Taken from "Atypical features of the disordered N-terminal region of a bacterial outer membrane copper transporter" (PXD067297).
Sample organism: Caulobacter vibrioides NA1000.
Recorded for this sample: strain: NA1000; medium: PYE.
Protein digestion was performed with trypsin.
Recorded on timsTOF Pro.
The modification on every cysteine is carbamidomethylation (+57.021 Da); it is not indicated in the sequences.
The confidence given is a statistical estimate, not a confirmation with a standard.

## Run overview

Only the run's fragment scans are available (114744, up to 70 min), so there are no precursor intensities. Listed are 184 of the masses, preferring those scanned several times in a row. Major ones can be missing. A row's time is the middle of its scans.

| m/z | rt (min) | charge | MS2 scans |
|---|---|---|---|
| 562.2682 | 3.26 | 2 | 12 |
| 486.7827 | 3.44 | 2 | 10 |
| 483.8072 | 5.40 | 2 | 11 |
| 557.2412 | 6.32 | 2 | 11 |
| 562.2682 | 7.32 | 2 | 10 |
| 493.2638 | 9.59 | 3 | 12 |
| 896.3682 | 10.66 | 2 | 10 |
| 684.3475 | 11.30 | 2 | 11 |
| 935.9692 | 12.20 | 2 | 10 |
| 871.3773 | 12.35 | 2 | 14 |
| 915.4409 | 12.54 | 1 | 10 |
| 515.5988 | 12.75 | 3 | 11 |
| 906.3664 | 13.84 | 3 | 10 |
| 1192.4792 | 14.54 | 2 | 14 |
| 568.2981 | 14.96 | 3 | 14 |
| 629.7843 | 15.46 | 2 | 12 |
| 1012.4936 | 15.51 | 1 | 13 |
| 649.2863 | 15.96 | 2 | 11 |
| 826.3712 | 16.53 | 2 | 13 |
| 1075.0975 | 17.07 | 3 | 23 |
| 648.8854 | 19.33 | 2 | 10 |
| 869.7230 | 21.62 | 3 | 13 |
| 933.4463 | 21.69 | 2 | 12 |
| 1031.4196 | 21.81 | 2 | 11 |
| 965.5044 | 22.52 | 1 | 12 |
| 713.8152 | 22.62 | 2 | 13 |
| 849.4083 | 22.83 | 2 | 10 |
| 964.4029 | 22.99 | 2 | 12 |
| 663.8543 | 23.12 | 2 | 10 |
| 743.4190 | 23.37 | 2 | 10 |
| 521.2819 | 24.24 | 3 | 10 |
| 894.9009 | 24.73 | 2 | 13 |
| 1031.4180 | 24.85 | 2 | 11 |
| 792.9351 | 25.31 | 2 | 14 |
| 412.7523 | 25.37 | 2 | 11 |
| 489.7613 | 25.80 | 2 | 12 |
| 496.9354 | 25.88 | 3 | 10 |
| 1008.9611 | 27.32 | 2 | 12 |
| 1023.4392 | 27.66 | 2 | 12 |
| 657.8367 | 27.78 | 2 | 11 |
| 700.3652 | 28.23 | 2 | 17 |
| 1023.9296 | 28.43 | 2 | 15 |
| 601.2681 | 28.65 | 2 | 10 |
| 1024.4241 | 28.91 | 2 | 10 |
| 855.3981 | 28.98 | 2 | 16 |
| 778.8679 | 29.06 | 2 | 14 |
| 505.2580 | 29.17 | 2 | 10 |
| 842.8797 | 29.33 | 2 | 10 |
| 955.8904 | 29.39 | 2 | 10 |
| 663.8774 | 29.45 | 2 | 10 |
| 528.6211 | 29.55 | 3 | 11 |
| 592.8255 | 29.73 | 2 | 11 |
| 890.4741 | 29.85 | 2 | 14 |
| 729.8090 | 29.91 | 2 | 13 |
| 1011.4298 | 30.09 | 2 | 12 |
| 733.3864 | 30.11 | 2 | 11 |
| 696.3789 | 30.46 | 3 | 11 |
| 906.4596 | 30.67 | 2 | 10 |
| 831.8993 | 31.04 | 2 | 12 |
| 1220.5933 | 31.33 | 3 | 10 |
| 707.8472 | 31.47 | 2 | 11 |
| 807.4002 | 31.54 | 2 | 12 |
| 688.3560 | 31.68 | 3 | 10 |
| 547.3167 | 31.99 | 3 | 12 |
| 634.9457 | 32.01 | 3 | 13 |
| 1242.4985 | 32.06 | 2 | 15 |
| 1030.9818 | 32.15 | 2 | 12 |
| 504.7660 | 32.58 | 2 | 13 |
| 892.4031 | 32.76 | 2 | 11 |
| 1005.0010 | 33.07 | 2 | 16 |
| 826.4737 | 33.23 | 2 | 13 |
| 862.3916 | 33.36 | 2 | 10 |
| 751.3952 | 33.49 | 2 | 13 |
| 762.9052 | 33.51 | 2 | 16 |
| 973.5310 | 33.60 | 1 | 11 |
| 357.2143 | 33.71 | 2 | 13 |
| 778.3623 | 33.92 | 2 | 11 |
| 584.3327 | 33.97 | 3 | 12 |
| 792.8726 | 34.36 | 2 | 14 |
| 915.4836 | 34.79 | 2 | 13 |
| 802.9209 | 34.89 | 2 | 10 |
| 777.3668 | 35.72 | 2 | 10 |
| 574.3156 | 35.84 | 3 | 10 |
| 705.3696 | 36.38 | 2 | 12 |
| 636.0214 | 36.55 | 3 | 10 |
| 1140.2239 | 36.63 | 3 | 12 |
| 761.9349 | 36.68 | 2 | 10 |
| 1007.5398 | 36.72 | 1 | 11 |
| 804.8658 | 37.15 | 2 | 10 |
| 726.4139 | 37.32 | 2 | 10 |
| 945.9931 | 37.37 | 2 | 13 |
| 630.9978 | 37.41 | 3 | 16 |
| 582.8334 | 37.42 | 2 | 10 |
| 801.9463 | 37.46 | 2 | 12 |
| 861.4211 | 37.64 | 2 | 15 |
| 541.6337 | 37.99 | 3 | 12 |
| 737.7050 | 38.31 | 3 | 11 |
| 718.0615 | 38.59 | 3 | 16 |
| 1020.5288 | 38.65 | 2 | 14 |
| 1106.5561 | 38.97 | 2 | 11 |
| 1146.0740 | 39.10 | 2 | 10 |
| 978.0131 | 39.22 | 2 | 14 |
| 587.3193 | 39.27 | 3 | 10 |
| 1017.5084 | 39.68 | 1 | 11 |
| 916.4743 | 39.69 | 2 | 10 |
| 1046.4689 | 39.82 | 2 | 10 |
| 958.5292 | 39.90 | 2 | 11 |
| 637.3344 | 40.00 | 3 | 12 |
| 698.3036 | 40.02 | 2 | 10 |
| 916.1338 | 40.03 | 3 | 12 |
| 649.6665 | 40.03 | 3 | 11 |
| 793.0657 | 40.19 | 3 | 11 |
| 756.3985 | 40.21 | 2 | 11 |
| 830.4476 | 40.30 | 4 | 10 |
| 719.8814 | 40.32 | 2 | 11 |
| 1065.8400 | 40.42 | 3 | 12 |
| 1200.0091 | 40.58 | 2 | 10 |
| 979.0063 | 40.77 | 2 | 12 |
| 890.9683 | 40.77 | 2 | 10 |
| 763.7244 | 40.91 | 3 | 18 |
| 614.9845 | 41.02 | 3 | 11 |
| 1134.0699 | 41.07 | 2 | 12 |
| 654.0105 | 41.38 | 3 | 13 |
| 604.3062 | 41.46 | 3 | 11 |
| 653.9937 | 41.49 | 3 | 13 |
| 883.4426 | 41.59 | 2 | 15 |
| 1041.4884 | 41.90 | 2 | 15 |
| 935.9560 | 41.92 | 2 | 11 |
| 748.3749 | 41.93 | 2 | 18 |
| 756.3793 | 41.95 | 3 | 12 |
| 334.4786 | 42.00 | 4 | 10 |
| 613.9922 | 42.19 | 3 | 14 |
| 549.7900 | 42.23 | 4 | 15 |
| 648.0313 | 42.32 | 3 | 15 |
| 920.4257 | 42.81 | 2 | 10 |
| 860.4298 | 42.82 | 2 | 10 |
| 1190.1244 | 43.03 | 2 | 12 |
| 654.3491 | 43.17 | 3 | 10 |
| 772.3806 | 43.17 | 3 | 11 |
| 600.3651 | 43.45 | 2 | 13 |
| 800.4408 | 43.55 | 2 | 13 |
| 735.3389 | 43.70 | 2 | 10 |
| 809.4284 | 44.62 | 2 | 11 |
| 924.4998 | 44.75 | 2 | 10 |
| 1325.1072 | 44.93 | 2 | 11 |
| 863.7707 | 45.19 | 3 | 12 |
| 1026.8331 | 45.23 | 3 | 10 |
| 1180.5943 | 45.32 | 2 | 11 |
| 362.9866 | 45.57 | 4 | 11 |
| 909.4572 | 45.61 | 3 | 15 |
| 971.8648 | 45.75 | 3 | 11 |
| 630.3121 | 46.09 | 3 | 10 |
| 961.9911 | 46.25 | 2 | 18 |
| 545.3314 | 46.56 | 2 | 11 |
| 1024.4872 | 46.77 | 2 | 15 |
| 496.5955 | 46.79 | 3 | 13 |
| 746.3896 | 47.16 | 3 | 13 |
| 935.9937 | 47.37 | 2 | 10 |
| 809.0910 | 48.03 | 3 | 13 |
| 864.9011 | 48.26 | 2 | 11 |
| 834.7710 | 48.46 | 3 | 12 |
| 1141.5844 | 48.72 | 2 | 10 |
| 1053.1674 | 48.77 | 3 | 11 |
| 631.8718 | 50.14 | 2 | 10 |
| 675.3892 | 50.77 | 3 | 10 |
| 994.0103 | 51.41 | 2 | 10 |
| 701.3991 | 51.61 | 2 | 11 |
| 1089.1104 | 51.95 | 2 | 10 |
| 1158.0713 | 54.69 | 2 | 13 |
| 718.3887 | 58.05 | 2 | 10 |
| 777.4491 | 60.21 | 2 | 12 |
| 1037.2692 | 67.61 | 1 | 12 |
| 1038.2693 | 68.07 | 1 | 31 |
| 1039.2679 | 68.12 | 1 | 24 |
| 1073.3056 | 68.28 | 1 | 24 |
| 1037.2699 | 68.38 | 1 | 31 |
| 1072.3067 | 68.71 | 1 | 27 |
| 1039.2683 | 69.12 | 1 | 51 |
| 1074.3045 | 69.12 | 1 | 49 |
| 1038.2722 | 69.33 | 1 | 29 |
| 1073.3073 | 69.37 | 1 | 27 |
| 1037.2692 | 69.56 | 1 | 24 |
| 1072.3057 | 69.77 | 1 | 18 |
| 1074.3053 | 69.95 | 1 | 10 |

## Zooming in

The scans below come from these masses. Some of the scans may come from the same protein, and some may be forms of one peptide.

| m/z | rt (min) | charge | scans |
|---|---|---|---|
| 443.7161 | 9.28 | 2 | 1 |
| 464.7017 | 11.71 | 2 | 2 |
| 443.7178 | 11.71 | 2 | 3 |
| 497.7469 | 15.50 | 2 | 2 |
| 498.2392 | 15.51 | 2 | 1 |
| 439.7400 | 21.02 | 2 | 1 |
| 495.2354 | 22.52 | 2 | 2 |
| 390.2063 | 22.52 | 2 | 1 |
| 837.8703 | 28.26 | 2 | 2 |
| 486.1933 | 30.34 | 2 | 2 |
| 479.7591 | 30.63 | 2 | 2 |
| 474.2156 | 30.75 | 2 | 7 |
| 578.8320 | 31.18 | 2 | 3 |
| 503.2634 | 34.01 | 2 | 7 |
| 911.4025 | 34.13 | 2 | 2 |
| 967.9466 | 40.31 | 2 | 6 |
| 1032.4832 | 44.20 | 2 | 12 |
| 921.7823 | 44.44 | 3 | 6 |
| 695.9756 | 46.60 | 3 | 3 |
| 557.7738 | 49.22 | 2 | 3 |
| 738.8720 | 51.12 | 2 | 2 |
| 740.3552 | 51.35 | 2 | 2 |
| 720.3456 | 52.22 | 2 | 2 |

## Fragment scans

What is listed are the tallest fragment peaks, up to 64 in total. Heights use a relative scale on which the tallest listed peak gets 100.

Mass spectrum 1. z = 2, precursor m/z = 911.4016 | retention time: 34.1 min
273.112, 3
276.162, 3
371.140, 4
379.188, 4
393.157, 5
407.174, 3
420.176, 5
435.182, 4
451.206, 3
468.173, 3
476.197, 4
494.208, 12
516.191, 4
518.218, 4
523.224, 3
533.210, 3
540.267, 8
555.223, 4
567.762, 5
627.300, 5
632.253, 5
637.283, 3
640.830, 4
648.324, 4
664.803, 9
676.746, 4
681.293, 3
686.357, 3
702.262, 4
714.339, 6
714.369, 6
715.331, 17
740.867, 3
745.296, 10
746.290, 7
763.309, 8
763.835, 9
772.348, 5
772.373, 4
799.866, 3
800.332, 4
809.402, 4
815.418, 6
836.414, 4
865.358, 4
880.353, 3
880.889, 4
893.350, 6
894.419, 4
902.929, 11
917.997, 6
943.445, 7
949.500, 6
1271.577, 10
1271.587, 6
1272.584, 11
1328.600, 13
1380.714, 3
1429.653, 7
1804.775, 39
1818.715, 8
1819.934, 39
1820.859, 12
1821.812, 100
Identified fragments:
| m/z | ion |
|---|---|
| 540.267 | y4 |
| 627.300 | y5 |
| 714.339 | y6 |
| 1271.577 | y11 |
| 1328.600 | y12 |
| 664.803 | y12++ |
| 1429.653 | y13 |
| 715.331 | y13++ |
| 772.348 | y14++ |
| 393.157 | b3 |
| 494.208 | b4 |
| 763.309 | b7 |
| 894.419 | y8-H2O |
| 763.835 | y14-NH3++ |
| 476.197 | b4-H2O |
| 533.210 | b5-H2O |
| 745.296 | b7-H2O |
| 746.290 | b7-NH3 |
| 893.350 | b8-NH3 |
| 1821.812 | precursor |
| 1272.584 | y11 M+1 |
ID: FMNTGPDFPTSSYETK
How sure: 0.99
Protein: TonB-dependent outer membrane receptor ChvT (chvT, A0A0H3CCA6)

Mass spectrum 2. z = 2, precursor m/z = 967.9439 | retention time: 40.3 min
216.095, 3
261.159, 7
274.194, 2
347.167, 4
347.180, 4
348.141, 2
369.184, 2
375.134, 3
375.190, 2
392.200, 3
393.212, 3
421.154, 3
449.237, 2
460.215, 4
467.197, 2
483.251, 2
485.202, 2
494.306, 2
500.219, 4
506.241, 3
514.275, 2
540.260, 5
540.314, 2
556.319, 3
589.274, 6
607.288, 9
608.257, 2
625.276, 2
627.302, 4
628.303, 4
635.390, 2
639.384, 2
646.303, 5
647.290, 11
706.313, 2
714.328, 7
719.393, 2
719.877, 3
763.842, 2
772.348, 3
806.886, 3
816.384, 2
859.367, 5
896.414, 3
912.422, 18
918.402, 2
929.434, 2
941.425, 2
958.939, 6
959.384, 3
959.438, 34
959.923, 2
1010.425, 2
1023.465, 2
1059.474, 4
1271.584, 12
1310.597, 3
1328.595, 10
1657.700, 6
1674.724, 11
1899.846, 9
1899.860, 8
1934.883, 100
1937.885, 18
Relative to scan 1, the neutral mass is about 113.08 Da heavier. The peaks in common include that scan's y4, y5, y6, y11, y12 and y14++. Moved by the same mass: scan 1's b3 to 506.241 (b4 here), b4 to 607.288 (b5 here).
Identified fragments:
| m/z | ion |
|---|---|
| 540.260 | y4 |
| 627.302 | y5 |
| 714.328 | y6 |
| 912.422 | y8 |
| 1271.584 | y11 |
| 1328.595 | y12 |
| 772.348 | y14++ |
| 1674.724 | y15 |
| 261.159 | b2 |
| 392.200 | b3 |
| 506.241 | b4 |
| 607.288 | b5 |
| 1023.465 | b9 |
| 1310.597 | y12-H2O |
| 706.313 | y13-H2O++ |
| 763.842 | y14-NH3++ |
| 1657.700 | y15-NH3 |
| 589.274 | b5-H2O |
| 646.303 | b6-H2O |
| 647.290 | b6-NH3 |
| 859.367 | b8-NH3 |
| 958.939 | precursor-H2O++ |
| 959.438 | precursor-NH3++ |
| 1934.883 | precursor |
ID: LFMNTGPDFPTSSYETK
How sure: 0.99
Protein: TonB-dependent outer membrane receptor ChvT (chvT, A0A0H3CCA6)

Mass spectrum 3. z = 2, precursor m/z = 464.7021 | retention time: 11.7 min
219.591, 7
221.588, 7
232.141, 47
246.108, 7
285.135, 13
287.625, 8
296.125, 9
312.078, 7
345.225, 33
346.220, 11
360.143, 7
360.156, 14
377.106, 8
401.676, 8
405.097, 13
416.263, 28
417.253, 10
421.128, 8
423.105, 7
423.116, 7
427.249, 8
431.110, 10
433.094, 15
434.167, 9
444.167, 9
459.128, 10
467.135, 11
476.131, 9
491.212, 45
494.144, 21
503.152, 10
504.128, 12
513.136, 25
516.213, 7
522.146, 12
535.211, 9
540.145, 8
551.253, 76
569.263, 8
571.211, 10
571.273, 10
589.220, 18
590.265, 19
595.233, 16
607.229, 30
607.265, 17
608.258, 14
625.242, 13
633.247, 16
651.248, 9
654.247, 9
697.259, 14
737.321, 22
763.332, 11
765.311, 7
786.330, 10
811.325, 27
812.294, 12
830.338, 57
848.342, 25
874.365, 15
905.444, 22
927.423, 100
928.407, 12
Identified fragments:
| m/z | ion |
|---|---|
| 232.141 | y2 |
| 345.225 | y3 |
| 416.263 | y4 |
| 569.263 | y5 |
| 285.135 | y5++ |
| 360.143 | b3 |
| 513.136 | b4 |
| 697.259 | b6 |
| 551.253 | y5-H2O |
ID: EETEAIGR and an aluminium ion in place of three protons (+23.958 Da), position not fixed by the fragments
How sure: 0.90
Protein: TonB-dependent outer membrane receptor ChvT (chvT, A0A0H3CCA6)

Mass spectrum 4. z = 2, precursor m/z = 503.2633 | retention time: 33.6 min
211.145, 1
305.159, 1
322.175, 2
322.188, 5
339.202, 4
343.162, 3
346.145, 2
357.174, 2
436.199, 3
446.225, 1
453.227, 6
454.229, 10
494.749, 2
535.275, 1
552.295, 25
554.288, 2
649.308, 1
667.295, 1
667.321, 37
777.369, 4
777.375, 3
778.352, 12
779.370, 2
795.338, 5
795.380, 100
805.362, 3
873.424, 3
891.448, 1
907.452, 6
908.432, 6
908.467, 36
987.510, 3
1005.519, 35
Identified fragments:
| m/z | ion |
|---|---|
| 322.188 | y2 |
| 453.227 | y3 |
| 552.295 | y4 |
| 667.321 | y5 |
| 795.380 | y6 |
| 908.467 | y7 |
| 211.145 | b2 |
| 339.202 | b3 |
| 454.229 | b4 |
| 305.159 | y2-NH3 |
| 436.199 | y3-NH3 |
| 535.275 | y4-NH3 |
| 649.308 | y5-H2O |
| 777.369 | y6-H2O |
| 778.352 | y6-NH3 |
| 891.448 | y7-NH3 |
| 446.225 | y7-NH3++ |
| 322.175 | b3-NH3 |
| 494.749 | precursor-NH3++ |
| 1005.519 | precursor |
| 343.162 | int. QDV |
| 346.145 | int. DVM |
| 357.174 | int. IQD |
ID: PIQDVMFR
How sure: 0.99
Protein: TonB-dependent outer membrane receptor ChvT (chvT, A0A0H3CCA6)

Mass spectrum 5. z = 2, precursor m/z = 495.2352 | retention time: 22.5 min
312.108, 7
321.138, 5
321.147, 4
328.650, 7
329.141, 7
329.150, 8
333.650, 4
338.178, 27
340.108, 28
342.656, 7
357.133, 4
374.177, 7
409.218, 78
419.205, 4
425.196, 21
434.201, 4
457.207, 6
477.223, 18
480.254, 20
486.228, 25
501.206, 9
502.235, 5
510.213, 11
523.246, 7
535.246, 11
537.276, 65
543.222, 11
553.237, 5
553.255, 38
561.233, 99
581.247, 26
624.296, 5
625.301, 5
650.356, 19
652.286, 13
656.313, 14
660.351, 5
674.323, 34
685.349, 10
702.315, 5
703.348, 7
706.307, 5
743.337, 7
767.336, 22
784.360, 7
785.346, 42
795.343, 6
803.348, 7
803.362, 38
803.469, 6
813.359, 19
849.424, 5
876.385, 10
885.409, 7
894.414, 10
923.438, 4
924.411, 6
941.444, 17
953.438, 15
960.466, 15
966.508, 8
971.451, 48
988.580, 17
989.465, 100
Identified fragments:
| m/z | ion |
|---|---|
| 338.178 | y2 |
| 409.218 | y3 |
| 480.254 | y4 |
| 537.276 | y5 |
| 650.356 | y6 |
| 803.362 | y7 |
| 340.108 | b3 |
| 510.213 | b5 |
| 581.247 | b6 |
| 652.286 | b7 |
| 785.346 | y7-H2O |
| 885.409 | y8-NH3 |
| 312.108 | a3 |
| 553.255 | a6 |
| 486.228 | precursor-H2O++ |
| 989.465 | precursor |
ID: SVEIGAAYR with an aluminium ion in place of three protons (+23.958 Da); the site is not settled
How sure: 0.90
Protein: TonB-dependent outer membrane receptor ChvT (chvT, A0A0H3CCA6)

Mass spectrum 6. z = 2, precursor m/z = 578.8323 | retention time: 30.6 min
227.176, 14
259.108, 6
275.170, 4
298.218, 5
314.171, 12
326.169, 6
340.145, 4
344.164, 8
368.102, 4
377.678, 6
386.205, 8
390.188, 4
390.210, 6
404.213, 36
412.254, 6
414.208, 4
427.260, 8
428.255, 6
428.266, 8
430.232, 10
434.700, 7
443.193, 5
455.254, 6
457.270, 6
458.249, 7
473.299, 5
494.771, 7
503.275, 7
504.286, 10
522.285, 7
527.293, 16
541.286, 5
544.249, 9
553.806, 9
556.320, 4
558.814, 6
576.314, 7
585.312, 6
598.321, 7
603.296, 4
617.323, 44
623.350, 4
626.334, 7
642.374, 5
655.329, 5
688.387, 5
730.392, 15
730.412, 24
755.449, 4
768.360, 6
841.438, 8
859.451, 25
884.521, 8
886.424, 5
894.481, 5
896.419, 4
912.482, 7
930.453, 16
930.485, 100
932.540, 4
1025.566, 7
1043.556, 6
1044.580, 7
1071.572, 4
Identified fragments:
| m/z | ion |
|---|---|
| 404.213 | y3 |
| 503.275 | y4 |
| 617.323 | y5 |
| 730.412 | y6 |
| 859.451 | y7 |
| 430.232 | y7++ |
| 930.485 | y8 |
| 1043.556 | y9 |
| 522.285 | y9++ |
| 227.176 | b2 |
| 298.218 | b3 |
| 427.260 | b4 |
| 386.205 | y3-H2O |
| 841.438 | y7-H2O |
| 912.482 | y8-H2O |
| 1025.566 | y9-H2O |
| 314.171 | int. LAE |
ID: LLAEINVQEK
How sure: 0.99
Protein: TonB-dependent outer membrane receptor ChvT (chvT, A0A0H3CCA6)

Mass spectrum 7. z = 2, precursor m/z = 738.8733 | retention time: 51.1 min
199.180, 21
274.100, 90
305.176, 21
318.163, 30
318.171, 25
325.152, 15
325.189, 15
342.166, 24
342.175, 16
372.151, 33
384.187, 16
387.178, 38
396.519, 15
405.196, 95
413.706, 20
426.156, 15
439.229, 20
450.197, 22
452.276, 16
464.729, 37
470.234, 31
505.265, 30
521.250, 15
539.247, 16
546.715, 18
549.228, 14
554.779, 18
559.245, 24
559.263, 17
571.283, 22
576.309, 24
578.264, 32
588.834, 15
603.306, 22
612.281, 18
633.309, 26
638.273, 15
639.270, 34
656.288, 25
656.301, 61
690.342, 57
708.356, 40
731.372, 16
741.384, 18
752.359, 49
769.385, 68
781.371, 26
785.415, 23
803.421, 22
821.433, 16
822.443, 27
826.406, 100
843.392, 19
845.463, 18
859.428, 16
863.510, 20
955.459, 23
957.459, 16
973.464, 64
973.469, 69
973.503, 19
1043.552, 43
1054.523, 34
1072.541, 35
Identified fragments:
| m/z | ion |
|---|---|
| 318.163 | y3 |
| 405.196 | y4 |
| 708.356 | y7 |
| 821.433 | y8 |
| 342.175 | b3 |
| 470.234 | b4 |
| 656.301 | b6 |
| 769.385 | b7 |
| 826.406 | b8 |
| 973.469 | b9 |
| 1072.541 | b10 |
| 690.342 | y7-H2O |
| 803.421 | y8-H2O |
| 325.152 | b3-NH3 |
| 639.270 | b6-NH3 |
| 752.359 | b7-NH3 |
| 955.459 | b9-H2O |
| 1054.523 | b10-H2O |
| 741.384 | a7 |
| 274.100 | int. SGE |
| 372.151 | int. QQD |
ID: NVQQDALGFVSGEL
How sure: 0.99
Protein: TonB-dependent outer membrane receptor ChvT (chvT, A0A0H3CCA6)

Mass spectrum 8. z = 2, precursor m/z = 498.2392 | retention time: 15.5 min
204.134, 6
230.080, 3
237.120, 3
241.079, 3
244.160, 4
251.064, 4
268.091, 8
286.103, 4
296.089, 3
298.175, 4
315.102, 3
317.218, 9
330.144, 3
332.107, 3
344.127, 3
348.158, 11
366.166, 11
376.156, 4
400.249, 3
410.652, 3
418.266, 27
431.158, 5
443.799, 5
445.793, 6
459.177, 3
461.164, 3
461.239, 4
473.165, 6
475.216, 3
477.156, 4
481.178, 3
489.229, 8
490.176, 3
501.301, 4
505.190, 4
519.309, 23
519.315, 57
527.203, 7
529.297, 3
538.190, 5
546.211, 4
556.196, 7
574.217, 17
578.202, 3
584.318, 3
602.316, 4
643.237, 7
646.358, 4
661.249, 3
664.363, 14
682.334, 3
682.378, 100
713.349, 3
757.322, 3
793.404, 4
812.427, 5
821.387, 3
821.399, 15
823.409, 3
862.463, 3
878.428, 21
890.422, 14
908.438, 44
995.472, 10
Identified fragments:
| m/z | ion |
|---|---|
| 204.134 | y2 |
| 317.218 | y3 |
| 418.266 | y4 |
| 519.315 | y5 |
| 682.378 | y6 |
| 477.156 | b4 |
| 578.202 | b5 |
| 400.249 | y4-H2O |
| 501.301 | y5-H2O |
| 664.363 | y6-H2O |
| 793.404 | y7-H2O |
| 296.089 | b3-H2O |
| 661.249 | b6-H2O |
| 286.103 | a3 |
| 489.229 | precursor-H2O++ |
| 995.472 | precursor |
| 348.158 | int. YTT-H2O |
| 366.166 | int. YTT |
ID: N[-17.0265]SEYTTIGK
How sure: 0.75
Protein: TonB-dependent outer membrane receptor ChvT (chvT, A0A0H3CCA6), if the peptide is right

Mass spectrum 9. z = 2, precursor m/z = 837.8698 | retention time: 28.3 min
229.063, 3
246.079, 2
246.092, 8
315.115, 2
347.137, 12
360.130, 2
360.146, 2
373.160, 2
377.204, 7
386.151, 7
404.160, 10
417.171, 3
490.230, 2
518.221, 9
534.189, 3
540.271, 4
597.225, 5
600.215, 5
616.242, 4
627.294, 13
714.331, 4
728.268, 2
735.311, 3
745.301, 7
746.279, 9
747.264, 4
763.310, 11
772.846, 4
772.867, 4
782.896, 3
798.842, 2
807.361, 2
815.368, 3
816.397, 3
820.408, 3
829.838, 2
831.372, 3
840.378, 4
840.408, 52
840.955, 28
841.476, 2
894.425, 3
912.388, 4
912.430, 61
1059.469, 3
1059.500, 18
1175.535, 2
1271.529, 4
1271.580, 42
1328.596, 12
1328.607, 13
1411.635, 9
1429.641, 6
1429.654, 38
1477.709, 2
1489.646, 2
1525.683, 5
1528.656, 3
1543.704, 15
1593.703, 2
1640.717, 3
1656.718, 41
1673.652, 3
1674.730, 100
Against scan 1, this peptide measures about 147.06 Da lighter. Shared peaks include scan 1's y4, y5, y6, y11, y12 and y13. Shifted by that mass: scan 1's b3 to 246.092 (b2 here), b4 to 347.137 (b3 here), b7 to 616.242 (b6 here).
Identified fragments:
| m/z | ion |
|---|---|
| 377.204 | y3 |
| 540.271 | y4 |
| 627.294 | y5 |
| 714.331 | y6 |
| 815.368 | y7 |
| 912.430 | y8 |
| 1059.500 | y9 |
| 1271.580 | y11 |
| 1328.596 | y12 |
| 1429.654 | y13 |
| 1543.704 | y14 |
| 246.092 | b2 |
| 347.137 | b3 |
| 404.160 | b4 |
| 616.242 | b6 |
| 763.310 | b7 |
| 894.425 | y8-H2O |
| 1411.635 | y13-H2O |
| 1525.683 | y14-H2O |
| 229.063 | b2-NH3 |
| 386.151 | b4-H2O |
| 745.301 | b7-H2O |
| 746.279 | b7-NH3 |
| 735.311 | a7 |
| 1674.730 | precursor |
ID: MNTGPDFPTSSYETK
How sure: 0.99
Protein: TonB-dependent outer membrane receptor ChvT (chvT, A0A0H3CCA6)

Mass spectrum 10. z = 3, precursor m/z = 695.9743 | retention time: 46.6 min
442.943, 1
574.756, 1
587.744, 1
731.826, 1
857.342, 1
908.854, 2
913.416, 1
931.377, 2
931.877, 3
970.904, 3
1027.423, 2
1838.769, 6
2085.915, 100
Identified fragments: no assignments
ID: not identified

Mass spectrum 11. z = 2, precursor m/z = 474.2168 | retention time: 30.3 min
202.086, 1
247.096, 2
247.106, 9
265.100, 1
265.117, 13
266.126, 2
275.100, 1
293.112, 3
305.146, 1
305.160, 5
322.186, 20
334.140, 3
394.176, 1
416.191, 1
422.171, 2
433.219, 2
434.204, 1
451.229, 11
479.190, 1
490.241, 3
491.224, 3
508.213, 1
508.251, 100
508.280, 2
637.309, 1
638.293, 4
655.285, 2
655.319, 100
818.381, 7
Identified fragments:
| m/z | ion |
|---|---|
| 322.186 | y2 |
| 451.229 | y3 |
| 508.251 | y4 |
| 655.319 | y5 |
| 818.381 | y6 |
| 293.112 | b2 |
| 305.160 | y2-NH3 |
| 433.219 | y3-H2O |
| 434.204 | y3-NH3 |
| 490.241 | y4-H2O |
| 491.224 | y4-NH3 |
| 637.309 | y5-H2O |
| 638.293 | y5-NH3 |
| 275.100 | b2-H2O |
| 422.171 | b3-H2O |
| 479.190 | b4-H2O |
| 265.117 | a2 |
| 334.140 | int. FGE |
ID: EYFGEFR
How sure: 0.99
Protein: TonB-dependent outer membrane receptor ChvT (chvT, A0A0H3CCA6)

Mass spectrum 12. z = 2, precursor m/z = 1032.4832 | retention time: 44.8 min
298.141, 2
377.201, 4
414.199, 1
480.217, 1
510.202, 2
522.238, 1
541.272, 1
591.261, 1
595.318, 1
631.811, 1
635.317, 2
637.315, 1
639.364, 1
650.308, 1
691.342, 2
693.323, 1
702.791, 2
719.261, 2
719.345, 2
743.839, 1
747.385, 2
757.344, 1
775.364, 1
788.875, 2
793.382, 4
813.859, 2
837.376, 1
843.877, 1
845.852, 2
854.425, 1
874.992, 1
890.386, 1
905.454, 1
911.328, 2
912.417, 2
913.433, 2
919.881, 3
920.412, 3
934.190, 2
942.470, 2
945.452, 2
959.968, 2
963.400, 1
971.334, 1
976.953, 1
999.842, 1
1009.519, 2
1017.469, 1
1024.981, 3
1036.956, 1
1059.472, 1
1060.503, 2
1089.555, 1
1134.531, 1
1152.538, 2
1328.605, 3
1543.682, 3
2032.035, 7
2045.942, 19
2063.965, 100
Relative to scan 2, the neutral mass is about 129.08 Da heavier. Shared peaks include scan 2's y8 and y12. Moved by the same mass: that scan's b4 to 635.317 (b5 here), b9 to 1152.538 (b10 here).
Identified fragments:
| m/z | ion |
|---|---|
| 377.201 | y3 |
| 912.417 | y8 |
| 1059.472 | y9 |
| 1328.605 | y12 |
| 1543.682 | y14 |
| 845.852 | y15++ |
| 635.317 | b5 |
| 793.382 | b7 |
| 1152.538 | b10 |
| 813.859 | y15-CH4SO++ |
| 719.345 | b6-NH3 |
| 775.364 | b7-H2O |
| 1134.531 | b10-H2O |
ID: ILFM[+15.9949]NTGPDFPTSSYETK
How sure: 0.90
Protein: TonB-dependent outer membrane receptor ChvT (chvT, A0A0H3CCA6)

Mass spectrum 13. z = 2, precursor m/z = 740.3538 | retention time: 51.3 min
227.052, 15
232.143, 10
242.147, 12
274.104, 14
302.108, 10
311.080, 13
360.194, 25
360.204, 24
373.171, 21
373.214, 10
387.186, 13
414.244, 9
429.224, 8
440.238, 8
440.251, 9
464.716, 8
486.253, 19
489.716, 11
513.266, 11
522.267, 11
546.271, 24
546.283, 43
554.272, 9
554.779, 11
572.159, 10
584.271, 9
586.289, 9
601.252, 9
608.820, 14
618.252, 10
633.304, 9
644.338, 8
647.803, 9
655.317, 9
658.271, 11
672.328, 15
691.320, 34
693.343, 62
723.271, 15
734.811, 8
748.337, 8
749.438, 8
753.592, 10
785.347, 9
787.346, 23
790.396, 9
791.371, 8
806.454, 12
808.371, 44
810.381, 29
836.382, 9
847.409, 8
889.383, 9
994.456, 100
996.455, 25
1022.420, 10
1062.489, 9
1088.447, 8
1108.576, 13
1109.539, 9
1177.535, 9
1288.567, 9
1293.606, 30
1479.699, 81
Identified fragments:
| m/z | ion |
|---|---|
| 232.143 | y2 |
| 360.194 | y4 |
| 546.283 | y5 |
| 693.343 | y6 |
| 808.371 | y7 |
| 994.456 | y8 |
| 554.272 | y9++ |
| 1293.606 | y11 |
| 373.171 | b4 |
| 486.253 | b5 |
| 672.328 | b6 |
| 1177.535 | b10 |
| 644.338 | a6 |
| 1479.699 | precursor |
| 274.104 | int. SGE |
| 387.186 | int. SGEL |
| 554.779 | y9++ M+1 |
ID: VSGELWDFWGAGR
How sure: 0.99
Protein: TonB-dependent outer membrane receptor ChvT (chvT, A0A0H3CCA6)

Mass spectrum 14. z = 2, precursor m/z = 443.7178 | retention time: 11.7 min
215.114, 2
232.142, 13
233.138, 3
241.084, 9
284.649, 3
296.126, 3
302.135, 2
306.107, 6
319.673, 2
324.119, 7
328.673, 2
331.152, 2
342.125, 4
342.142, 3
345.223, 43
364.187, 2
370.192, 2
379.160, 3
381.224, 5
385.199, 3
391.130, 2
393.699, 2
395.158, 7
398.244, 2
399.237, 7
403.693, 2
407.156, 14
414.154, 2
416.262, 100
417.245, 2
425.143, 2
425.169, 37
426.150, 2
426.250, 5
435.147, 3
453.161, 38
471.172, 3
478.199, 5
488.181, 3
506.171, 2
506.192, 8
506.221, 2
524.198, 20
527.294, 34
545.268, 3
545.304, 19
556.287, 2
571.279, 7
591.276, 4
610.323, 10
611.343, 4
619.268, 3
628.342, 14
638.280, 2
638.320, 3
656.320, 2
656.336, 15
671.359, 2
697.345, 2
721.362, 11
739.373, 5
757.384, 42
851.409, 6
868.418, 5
Relative to scan 3, this peptide measures about 41.97 Da lighter. Recurring here: scan 3's y2, y3 and y4. Shifted by that mass: scan 3's b4 to 471.172.
Identified fragments:
| m/z | ion |
|---|---|
| 232.142 | y2 |
| 345.223 | y3 |
| 416.262 | y4 |
| 545.304 | y5 |
| 628.342 | y6 |
| 757.384 | y7 |
| 342.125 | b3 |
| 471.172 | b4 |
| 215.114 | y2-NH3 |
| 399.237 | y4-NH3 |
| 527.294 | y5-H2O |
| 739.373 | y7-H2O |
| 370.192 | y7-H2O++ |
| 241.084 | b2-H2O |
| 324.119 | b3-H2O |
| 453.161 | b4-H2O |
| 524.198 | b5-H2O |
ID: EET[-18.0106]EAIGR
How sure: 0.90
Protein: TonB-dependent outer membrane receptor ChvT (chvT, A0A0H3CCA6)

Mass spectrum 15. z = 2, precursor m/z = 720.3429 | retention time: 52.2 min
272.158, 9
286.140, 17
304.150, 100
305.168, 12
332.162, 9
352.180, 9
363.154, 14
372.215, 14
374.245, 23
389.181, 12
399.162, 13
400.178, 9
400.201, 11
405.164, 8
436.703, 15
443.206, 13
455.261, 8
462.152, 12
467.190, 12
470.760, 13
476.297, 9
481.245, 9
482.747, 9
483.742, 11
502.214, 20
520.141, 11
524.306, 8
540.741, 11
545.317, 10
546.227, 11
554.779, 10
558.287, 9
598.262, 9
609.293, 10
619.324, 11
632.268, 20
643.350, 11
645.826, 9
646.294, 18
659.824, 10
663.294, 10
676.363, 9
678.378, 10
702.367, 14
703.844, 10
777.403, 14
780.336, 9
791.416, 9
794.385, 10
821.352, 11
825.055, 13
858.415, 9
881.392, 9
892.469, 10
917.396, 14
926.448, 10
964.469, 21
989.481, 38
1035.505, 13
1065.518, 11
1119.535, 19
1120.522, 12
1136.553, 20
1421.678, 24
Identified fragments:
| m/z | ion |
|---|---|
| 304.150 | y3 |
| 663.294 | y6 |
| 821.352 | y8 |
| 374.245 | b3 |
| 619.324 | b5 |
| 777.403 | b7 |
| 989.481 | b9 |
| 1136.553 | b10 |
| 286.140 | y3-H2O |
| 917.396 | y9-H2O |
| 702.367 | b6-H2O |
| 1119.535 | b10-NH3 |
ID: ILFMNTGPDFPTS
How sure: 0.60
Protein: TonB-dependent outer membrane receptor ChvT (chvT, A0A0H3CCA6), if the peptide is right

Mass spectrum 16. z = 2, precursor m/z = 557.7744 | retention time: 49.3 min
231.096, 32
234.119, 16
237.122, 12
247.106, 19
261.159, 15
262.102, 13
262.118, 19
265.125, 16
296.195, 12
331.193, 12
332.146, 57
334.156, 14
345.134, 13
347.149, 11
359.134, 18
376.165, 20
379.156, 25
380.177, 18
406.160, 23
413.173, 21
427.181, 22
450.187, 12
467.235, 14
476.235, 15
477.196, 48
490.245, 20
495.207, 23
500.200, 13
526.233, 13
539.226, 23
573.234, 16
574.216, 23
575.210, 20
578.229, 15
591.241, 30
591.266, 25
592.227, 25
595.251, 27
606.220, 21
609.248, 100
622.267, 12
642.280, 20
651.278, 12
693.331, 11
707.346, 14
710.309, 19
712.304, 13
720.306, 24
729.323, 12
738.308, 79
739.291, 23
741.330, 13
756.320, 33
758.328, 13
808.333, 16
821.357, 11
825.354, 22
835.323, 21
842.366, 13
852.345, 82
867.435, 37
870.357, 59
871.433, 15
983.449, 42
Identified fragments:
| m/z | ion |
|---|---|
| 231.096 | b2 |
| 332.146 | b3 |
| 495.207 | b4 |
| 609.248 | b5 |
| 756.320 | b6 |
| 870.357 | b7 |
| 983.449 | b8 |
| 867.435 | y7-NH3 |
| 477.196 | b4-H2O |
| 591.241 | b5-H2O |
| 592.227 | b5-NH3 |
| 738.308 | b6-H2O |
| 739.291 | b6-NH3 |
| 852.345 | b7-H2O |
| 842.366 | a7 |
| 262.118 | int. NF |
| 539.226 | int. YNFN |
ID: TETYNFNLL
How sure: 0.98
Protein: TonB-dependent outer membrane receptor ChvT (chvT, A0A0H3CCA6)

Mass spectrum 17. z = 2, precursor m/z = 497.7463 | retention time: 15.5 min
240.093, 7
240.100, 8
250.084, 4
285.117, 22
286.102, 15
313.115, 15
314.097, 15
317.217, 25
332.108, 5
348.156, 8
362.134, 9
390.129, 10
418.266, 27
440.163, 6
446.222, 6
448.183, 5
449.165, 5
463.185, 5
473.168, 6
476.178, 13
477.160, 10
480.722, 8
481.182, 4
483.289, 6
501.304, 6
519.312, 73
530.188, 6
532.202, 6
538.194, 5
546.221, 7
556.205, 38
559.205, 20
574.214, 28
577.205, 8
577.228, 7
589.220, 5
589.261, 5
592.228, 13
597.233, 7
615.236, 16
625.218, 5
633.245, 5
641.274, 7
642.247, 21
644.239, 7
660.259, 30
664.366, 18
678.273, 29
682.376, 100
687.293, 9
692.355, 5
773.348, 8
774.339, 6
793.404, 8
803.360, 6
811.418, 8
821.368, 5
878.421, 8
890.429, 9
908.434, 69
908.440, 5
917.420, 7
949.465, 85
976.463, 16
Identified fragments:
| m/z | ion |
|---|---|
| 317.217 | y3 |
| 418.266 | y4 |
| 519.312 | y5 |
| 682.376 | y6 |
| 811.418 | y7 |
| 313.115 | b3 |
| 476.178 | b4 |
| 577.228 | b5 |
| 678.273 | b6 |
| 501.304 | y5-H2O |
| 664.366 | y6-H2O |
| 793.404 | y7-H2O |
| 660.259 | b6-H2O |
| 773.348 | b7-H2O |
| 774.339 | b7-NH3 |
| 285.117 | a3 |
| 448.183 | a4 |
| 362.134 | int. S[-18.0106]EY |
| 463.185 | int. S[-18.0106]EYT |
ID: NS[-18.0106]EYTTIGK
How sure: 0.80
Other contenders: NSE[-18.0106]YTTIGK [0.05]
The fragments leave the site open.
Protein: TonB-dependent outer membrane receptor ChvT (chvT, A0A0H3CCA6)

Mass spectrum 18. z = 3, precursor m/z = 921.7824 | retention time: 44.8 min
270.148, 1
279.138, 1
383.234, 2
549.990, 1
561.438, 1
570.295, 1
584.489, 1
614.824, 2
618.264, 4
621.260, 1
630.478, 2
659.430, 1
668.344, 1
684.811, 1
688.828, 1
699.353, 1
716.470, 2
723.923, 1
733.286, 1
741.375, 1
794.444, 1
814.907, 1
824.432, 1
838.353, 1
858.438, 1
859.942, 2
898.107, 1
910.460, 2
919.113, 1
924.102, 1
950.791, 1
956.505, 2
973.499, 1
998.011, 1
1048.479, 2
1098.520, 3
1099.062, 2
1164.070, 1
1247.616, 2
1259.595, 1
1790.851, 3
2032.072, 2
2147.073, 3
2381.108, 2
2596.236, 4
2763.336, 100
Identified fragments:
| m/z | ion |
|---|---|
| 618.264 | y5 |
| 733.286 | y6 |
| 1048.479 | y9 |
| 1790.851 | y16 |
| 2381.108 | y21 |
| 1247.616 | y22++ |
| 898.107 | y24+++ |
| 270.148 | b3 |
| 383.234 | b4 |
| 973.499 | b9 |
| 858.438 | b16++ |
| 1259.595 | b23++ |
| 956.505 | b18-H2O++ |
| 2763.336 | precursor |
ID: APTLGETFRPPTQTFATITDPCDAR
How sure: 0.90
Protein: TonB-dependent outer membrane receptor ChvT (chvT, A0A0H3CCA6)

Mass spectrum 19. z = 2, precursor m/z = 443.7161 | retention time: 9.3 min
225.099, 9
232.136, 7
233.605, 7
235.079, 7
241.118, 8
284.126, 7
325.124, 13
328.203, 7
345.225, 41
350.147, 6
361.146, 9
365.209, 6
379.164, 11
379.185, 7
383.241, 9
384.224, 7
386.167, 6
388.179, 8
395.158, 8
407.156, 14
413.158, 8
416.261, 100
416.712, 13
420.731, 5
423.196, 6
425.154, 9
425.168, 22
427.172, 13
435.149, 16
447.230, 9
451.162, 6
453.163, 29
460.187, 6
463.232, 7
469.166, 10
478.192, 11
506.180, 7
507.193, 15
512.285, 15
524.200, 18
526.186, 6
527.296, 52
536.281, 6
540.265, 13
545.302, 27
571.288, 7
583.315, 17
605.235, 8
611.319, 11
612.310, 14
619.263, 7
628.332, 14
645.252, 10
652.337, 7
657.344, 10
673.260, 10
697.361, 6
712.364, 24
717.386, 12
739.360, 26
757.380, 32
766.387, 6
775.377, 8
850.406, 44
Same precursor as scan 14, but 2 min earlier. Shared peaks include that scan's y3, y4, y5, y6 and y7.
Identified fragments:
| m/z | ion |
|---|---|
| 345.225 | y3 |
| 416.261 | y4 |
| 545.302 | y5 |
| 628.332 | y6 |
| 757.380 | y7 |
| 328.203 | y3-NH3 |
| 527.296 | y5-H2O |
| 611.319 | y6-NH3 |
| 739.360 | y7-H2O |
| 453.163 | b4-H2O |
| 524.200 | b5-H2O |
| 284.126 | int. T[-18.0106]EA |
ID: EET[-18.0106]EAIGR
How sure: 0.65
Other contenders: EETE[-18.0106]AIGR [0.20]
The fragments leave the site open.
Protein: TonB-dependent outer membrane receptor ChvT (chvT, A0A0H3CCA6)

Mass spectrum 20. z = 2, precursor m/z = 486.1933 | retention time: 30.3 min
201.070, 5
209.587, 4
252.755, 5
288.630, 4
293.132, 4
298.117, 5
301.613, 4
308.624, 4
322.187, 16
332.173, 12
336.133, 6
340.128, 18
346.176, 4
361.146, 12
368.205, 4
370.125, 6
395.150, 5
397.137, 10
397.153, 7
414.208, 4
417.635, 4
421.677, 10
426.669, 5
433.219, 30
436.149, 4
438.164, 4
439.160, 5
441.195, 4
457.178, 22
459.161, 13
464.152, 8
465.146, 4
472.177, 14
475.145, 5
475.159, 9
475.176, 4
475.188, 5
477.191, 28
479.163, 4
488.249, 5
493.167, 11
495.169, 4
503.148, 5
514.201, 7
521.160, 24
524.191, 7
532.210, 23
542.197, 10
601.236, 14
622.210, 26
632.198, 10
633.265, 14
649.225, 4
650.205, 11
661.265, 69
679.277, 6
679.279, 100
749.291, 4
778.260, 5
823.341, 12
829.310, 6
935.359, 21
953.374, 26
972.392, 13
Compared with scan 11, this peptide measures about 23.95 Da heavier. Recurring here: that scan's y2. Shifted by that mass: that scan's y3 to 475.188, y4 to 532.210, y5 to 679.277.
Identified fragments:
| m/z | ion |
|---|---|
| 322.187 | y2 |
| 475.188 | y3 |
| 532.210 | y4 |
| 679.277 | y5 |
| 421.677 | y6++ |
| 650.205 | b5 |
| 457.178 | y3-H2O |
| 514.201 | y4-H2O |
| 661.265 | y5-H2O |
| 632.198 | b5-H2O |
| 622.210 | a5 |
| 477.191 | precursor-H2O++ |
| 521.160 | int. YFGE[+23.9581] |
ID: EYFGEFR plus an aluminium ion in place of three protons (+23.958 Da), site not determined
How sure: 0.90
Protein: TonB-dependent outer membrane receptor ChvT (chvT, A0A0H3CCA6)

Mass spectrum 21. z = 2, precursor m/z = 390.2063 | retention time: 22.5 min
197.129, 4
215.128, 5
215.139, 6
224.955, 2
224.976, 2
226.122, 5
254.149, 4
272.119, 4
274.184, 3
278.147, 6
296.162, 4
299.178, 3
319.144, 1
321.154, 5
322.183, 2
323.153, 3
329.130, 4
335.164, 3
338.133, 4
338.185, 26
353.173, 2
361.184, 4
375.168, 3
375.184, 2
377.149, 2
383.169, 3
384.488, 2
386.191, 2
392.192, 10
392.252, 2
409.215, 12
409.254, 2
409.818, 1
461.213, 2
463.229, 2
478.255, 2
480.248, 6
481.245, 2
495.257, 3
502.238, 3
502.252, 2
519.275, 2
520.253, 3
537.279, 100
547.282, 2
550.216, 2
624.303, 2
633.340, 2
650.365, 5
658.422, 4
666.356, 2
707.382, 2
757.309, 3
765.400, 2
Compared with scan 5, the neutral mass is about 210.06 Da lighter. Shared peaks include scan 5's y2, y3, y4, y5 and y6.
Identified fragments:
| m/z | ion |
|---|---|
| 338.185 | y2 |
| 409.215 | y3 |
| 480.248 | y4 |
| 537.279 | y5 |
| 650.365 | y6 |
| 321.154 | y2-NH3 |
| 392.192 | y3-NH3 |
| 463.229 | y4-NH3 |
| 520.253 | y5-NH3 |
| 633.340 | y6-NH3 |
| 215.139 | a2 |
ID: EIGAAYR
How sure: 0.99
Protein: TonB-dependent outer membrane receptor ChvT (chvT, A0A0H3CCA6)

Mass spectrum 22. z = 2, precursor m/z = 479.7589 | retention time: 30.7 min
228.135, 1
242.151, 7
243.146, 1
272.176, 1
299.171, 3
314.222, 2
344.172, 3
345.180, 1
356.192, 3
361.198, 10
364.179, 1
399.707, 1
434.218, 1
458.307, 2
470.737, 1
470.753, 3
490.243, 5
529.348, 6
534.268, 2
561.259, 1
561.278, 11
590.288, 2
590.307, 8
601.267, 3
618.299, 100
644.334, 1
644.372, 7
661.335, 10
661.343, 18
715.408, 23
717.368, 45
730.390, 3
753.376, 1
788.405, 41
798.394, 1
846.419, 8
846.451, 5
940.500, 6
Identified fragments:
| m/z | ion |
|---|---|
| 361.198 | y2 |
| 490.243 | y3 |
| 561.278 | y4 |
| 618.299 | y5 |
| 717.368 | y6 |
| 788.405 | y7 |
| 242.151 | b3 |
| 344.172 | y2-NH3 |
| 601.267 | y5-NH3 |
| 470.753 | precursor-H2O++ |
| 228.135 | int. AVG |
| 299.171 | int. AVGA |
ID: GLAVGAEWR
How sure: 0.99
Protein: TonB-dependent outer membrane receptor ChvT (chvT, A0A0H3CCA6)

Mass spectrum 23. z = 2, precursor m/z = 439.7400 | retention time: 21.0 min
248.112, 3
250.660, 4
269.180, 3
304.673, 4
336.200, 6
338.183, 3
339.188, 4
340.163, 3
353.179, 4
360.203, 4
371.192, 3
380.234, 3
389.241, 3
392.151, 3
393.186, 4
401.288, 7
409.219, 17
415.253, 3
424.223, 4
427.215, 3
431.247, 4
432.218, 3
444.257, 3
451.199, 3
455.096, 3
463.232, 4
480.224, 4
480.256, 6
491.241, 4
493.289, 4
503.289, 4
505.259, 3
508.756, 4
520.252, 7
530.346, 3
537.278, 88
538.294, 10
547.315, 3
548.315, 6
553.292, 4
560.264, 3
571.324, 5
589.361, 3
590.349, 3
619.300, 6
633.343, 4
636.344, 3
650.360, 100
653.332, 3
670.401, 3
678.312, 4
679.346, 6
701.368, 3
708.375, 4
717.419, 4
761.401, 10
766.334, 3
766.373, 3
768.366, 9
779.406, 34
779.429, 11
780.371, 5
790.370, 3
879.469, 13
Compared with scan 21, the neutral mass is about 99.07 Da heavier. The peaks in common include scan 21's y2, y3, y4, y5 and y6.
Identified fragments:
| m/z | ion |
|---|---|
| 338.183 | y2 |
| 409.219 | y3 |
| 480.256 | y4 |
| 537.278 | y5 |
| 650.360 | y6 |
| 779.406 | y7 |
| 463.232 | y4-NH3 |
| 520.252 | y5-NH3 |
| 761.401 | y7-H2O |
| 371.192 | int. EIGA |
ID: VEIGAAYR
How sure: 0.99
Protein: TonB-dependent outer membrane receptor ChvT (chvT, A0A0H3CCA6)

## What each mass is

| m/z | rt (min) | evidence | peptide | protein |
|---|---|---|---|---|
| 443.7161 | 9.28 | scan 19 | EET[-18.0106]EAIGR (site uncertain) | chvT |
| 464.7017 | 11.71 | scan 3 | EETEAIGR with an aluminium ion in place of three protons (+23.958 Da) (unlocalised) | chvT |
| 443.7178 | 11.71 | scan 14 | EET[-18.0106]EAIGR | chvT |
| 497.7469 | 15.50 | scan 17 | NS[-18.0106]EYTTIGK (site uncertain) | chvT |
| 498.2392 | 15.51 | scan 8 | N[-17.0265]SEYTTIGK (uncertain) | chvT, if the peptide is right |
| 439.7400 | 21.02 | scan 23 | VEIGAAYR | chvT |
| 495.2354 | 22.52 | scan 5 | SVEIGAAYR plus an aluminium ion in place of three protons (+23.958 Da), site not determined | chvT |
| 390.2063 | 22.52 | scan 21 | EIGAAYR | chvT |
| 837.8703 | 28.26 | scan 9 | MNTGPDFPTSSYETK | chvT |
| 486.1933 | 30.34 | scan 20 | EYFGEFR with an aluminium ion in place of three protons (+23.958 Da) (unlocalised) | chvT |
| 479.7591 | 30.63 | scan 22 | GLAVGAEWR | chvT |
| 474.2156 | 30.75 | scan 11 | EYFGEFR | chvT |
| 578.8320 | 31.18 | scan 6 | LLAEINVQEK | chvT |
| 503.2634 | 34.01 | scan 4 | PIQDVMFR | chvT |
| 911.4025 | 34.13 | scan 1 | FMNTGPDFPTSSYETK | chvT |
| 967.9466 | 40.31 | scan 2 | LFMNTGPDFPTSSYETK | chvT |
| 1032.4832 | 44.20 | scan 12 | ILFM[+15.9949]NTGPDFPTSSYETK | chvT |
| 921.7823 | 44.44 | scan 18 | APTLGETFRPPTQTFATITDPCDAR | chvT |
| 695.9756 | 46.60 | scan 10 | unassigned | - |
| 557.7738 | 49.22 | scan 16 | TETYNFNLL | chvT |
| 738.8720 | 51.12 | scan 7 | NVQQDALGFVSGEL | chvT |
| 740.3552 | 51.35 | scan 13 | VSGELWDFWGAGR | chvT |
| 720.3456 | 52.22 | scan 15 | ILFMNTGPDFPTS (uncertain) | chvT, if the peptide is right |

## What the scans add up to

- Scans 1, 2, 3, 4, 5, 6, 7, 9, 11, 12, 13, 14, 16, 17, 18, 19, 20, 21, 22 and 23: 17 peptides of TonB-dependent outer membrane receptor ChvT (chvT, A0A0H3CCA6). These scans cover residues 618-649, 651-659, 661-668, 676-700, 712-738, 741-748 and 757-781 of its 1093 residues. Scans 8 and 15 may belong here too.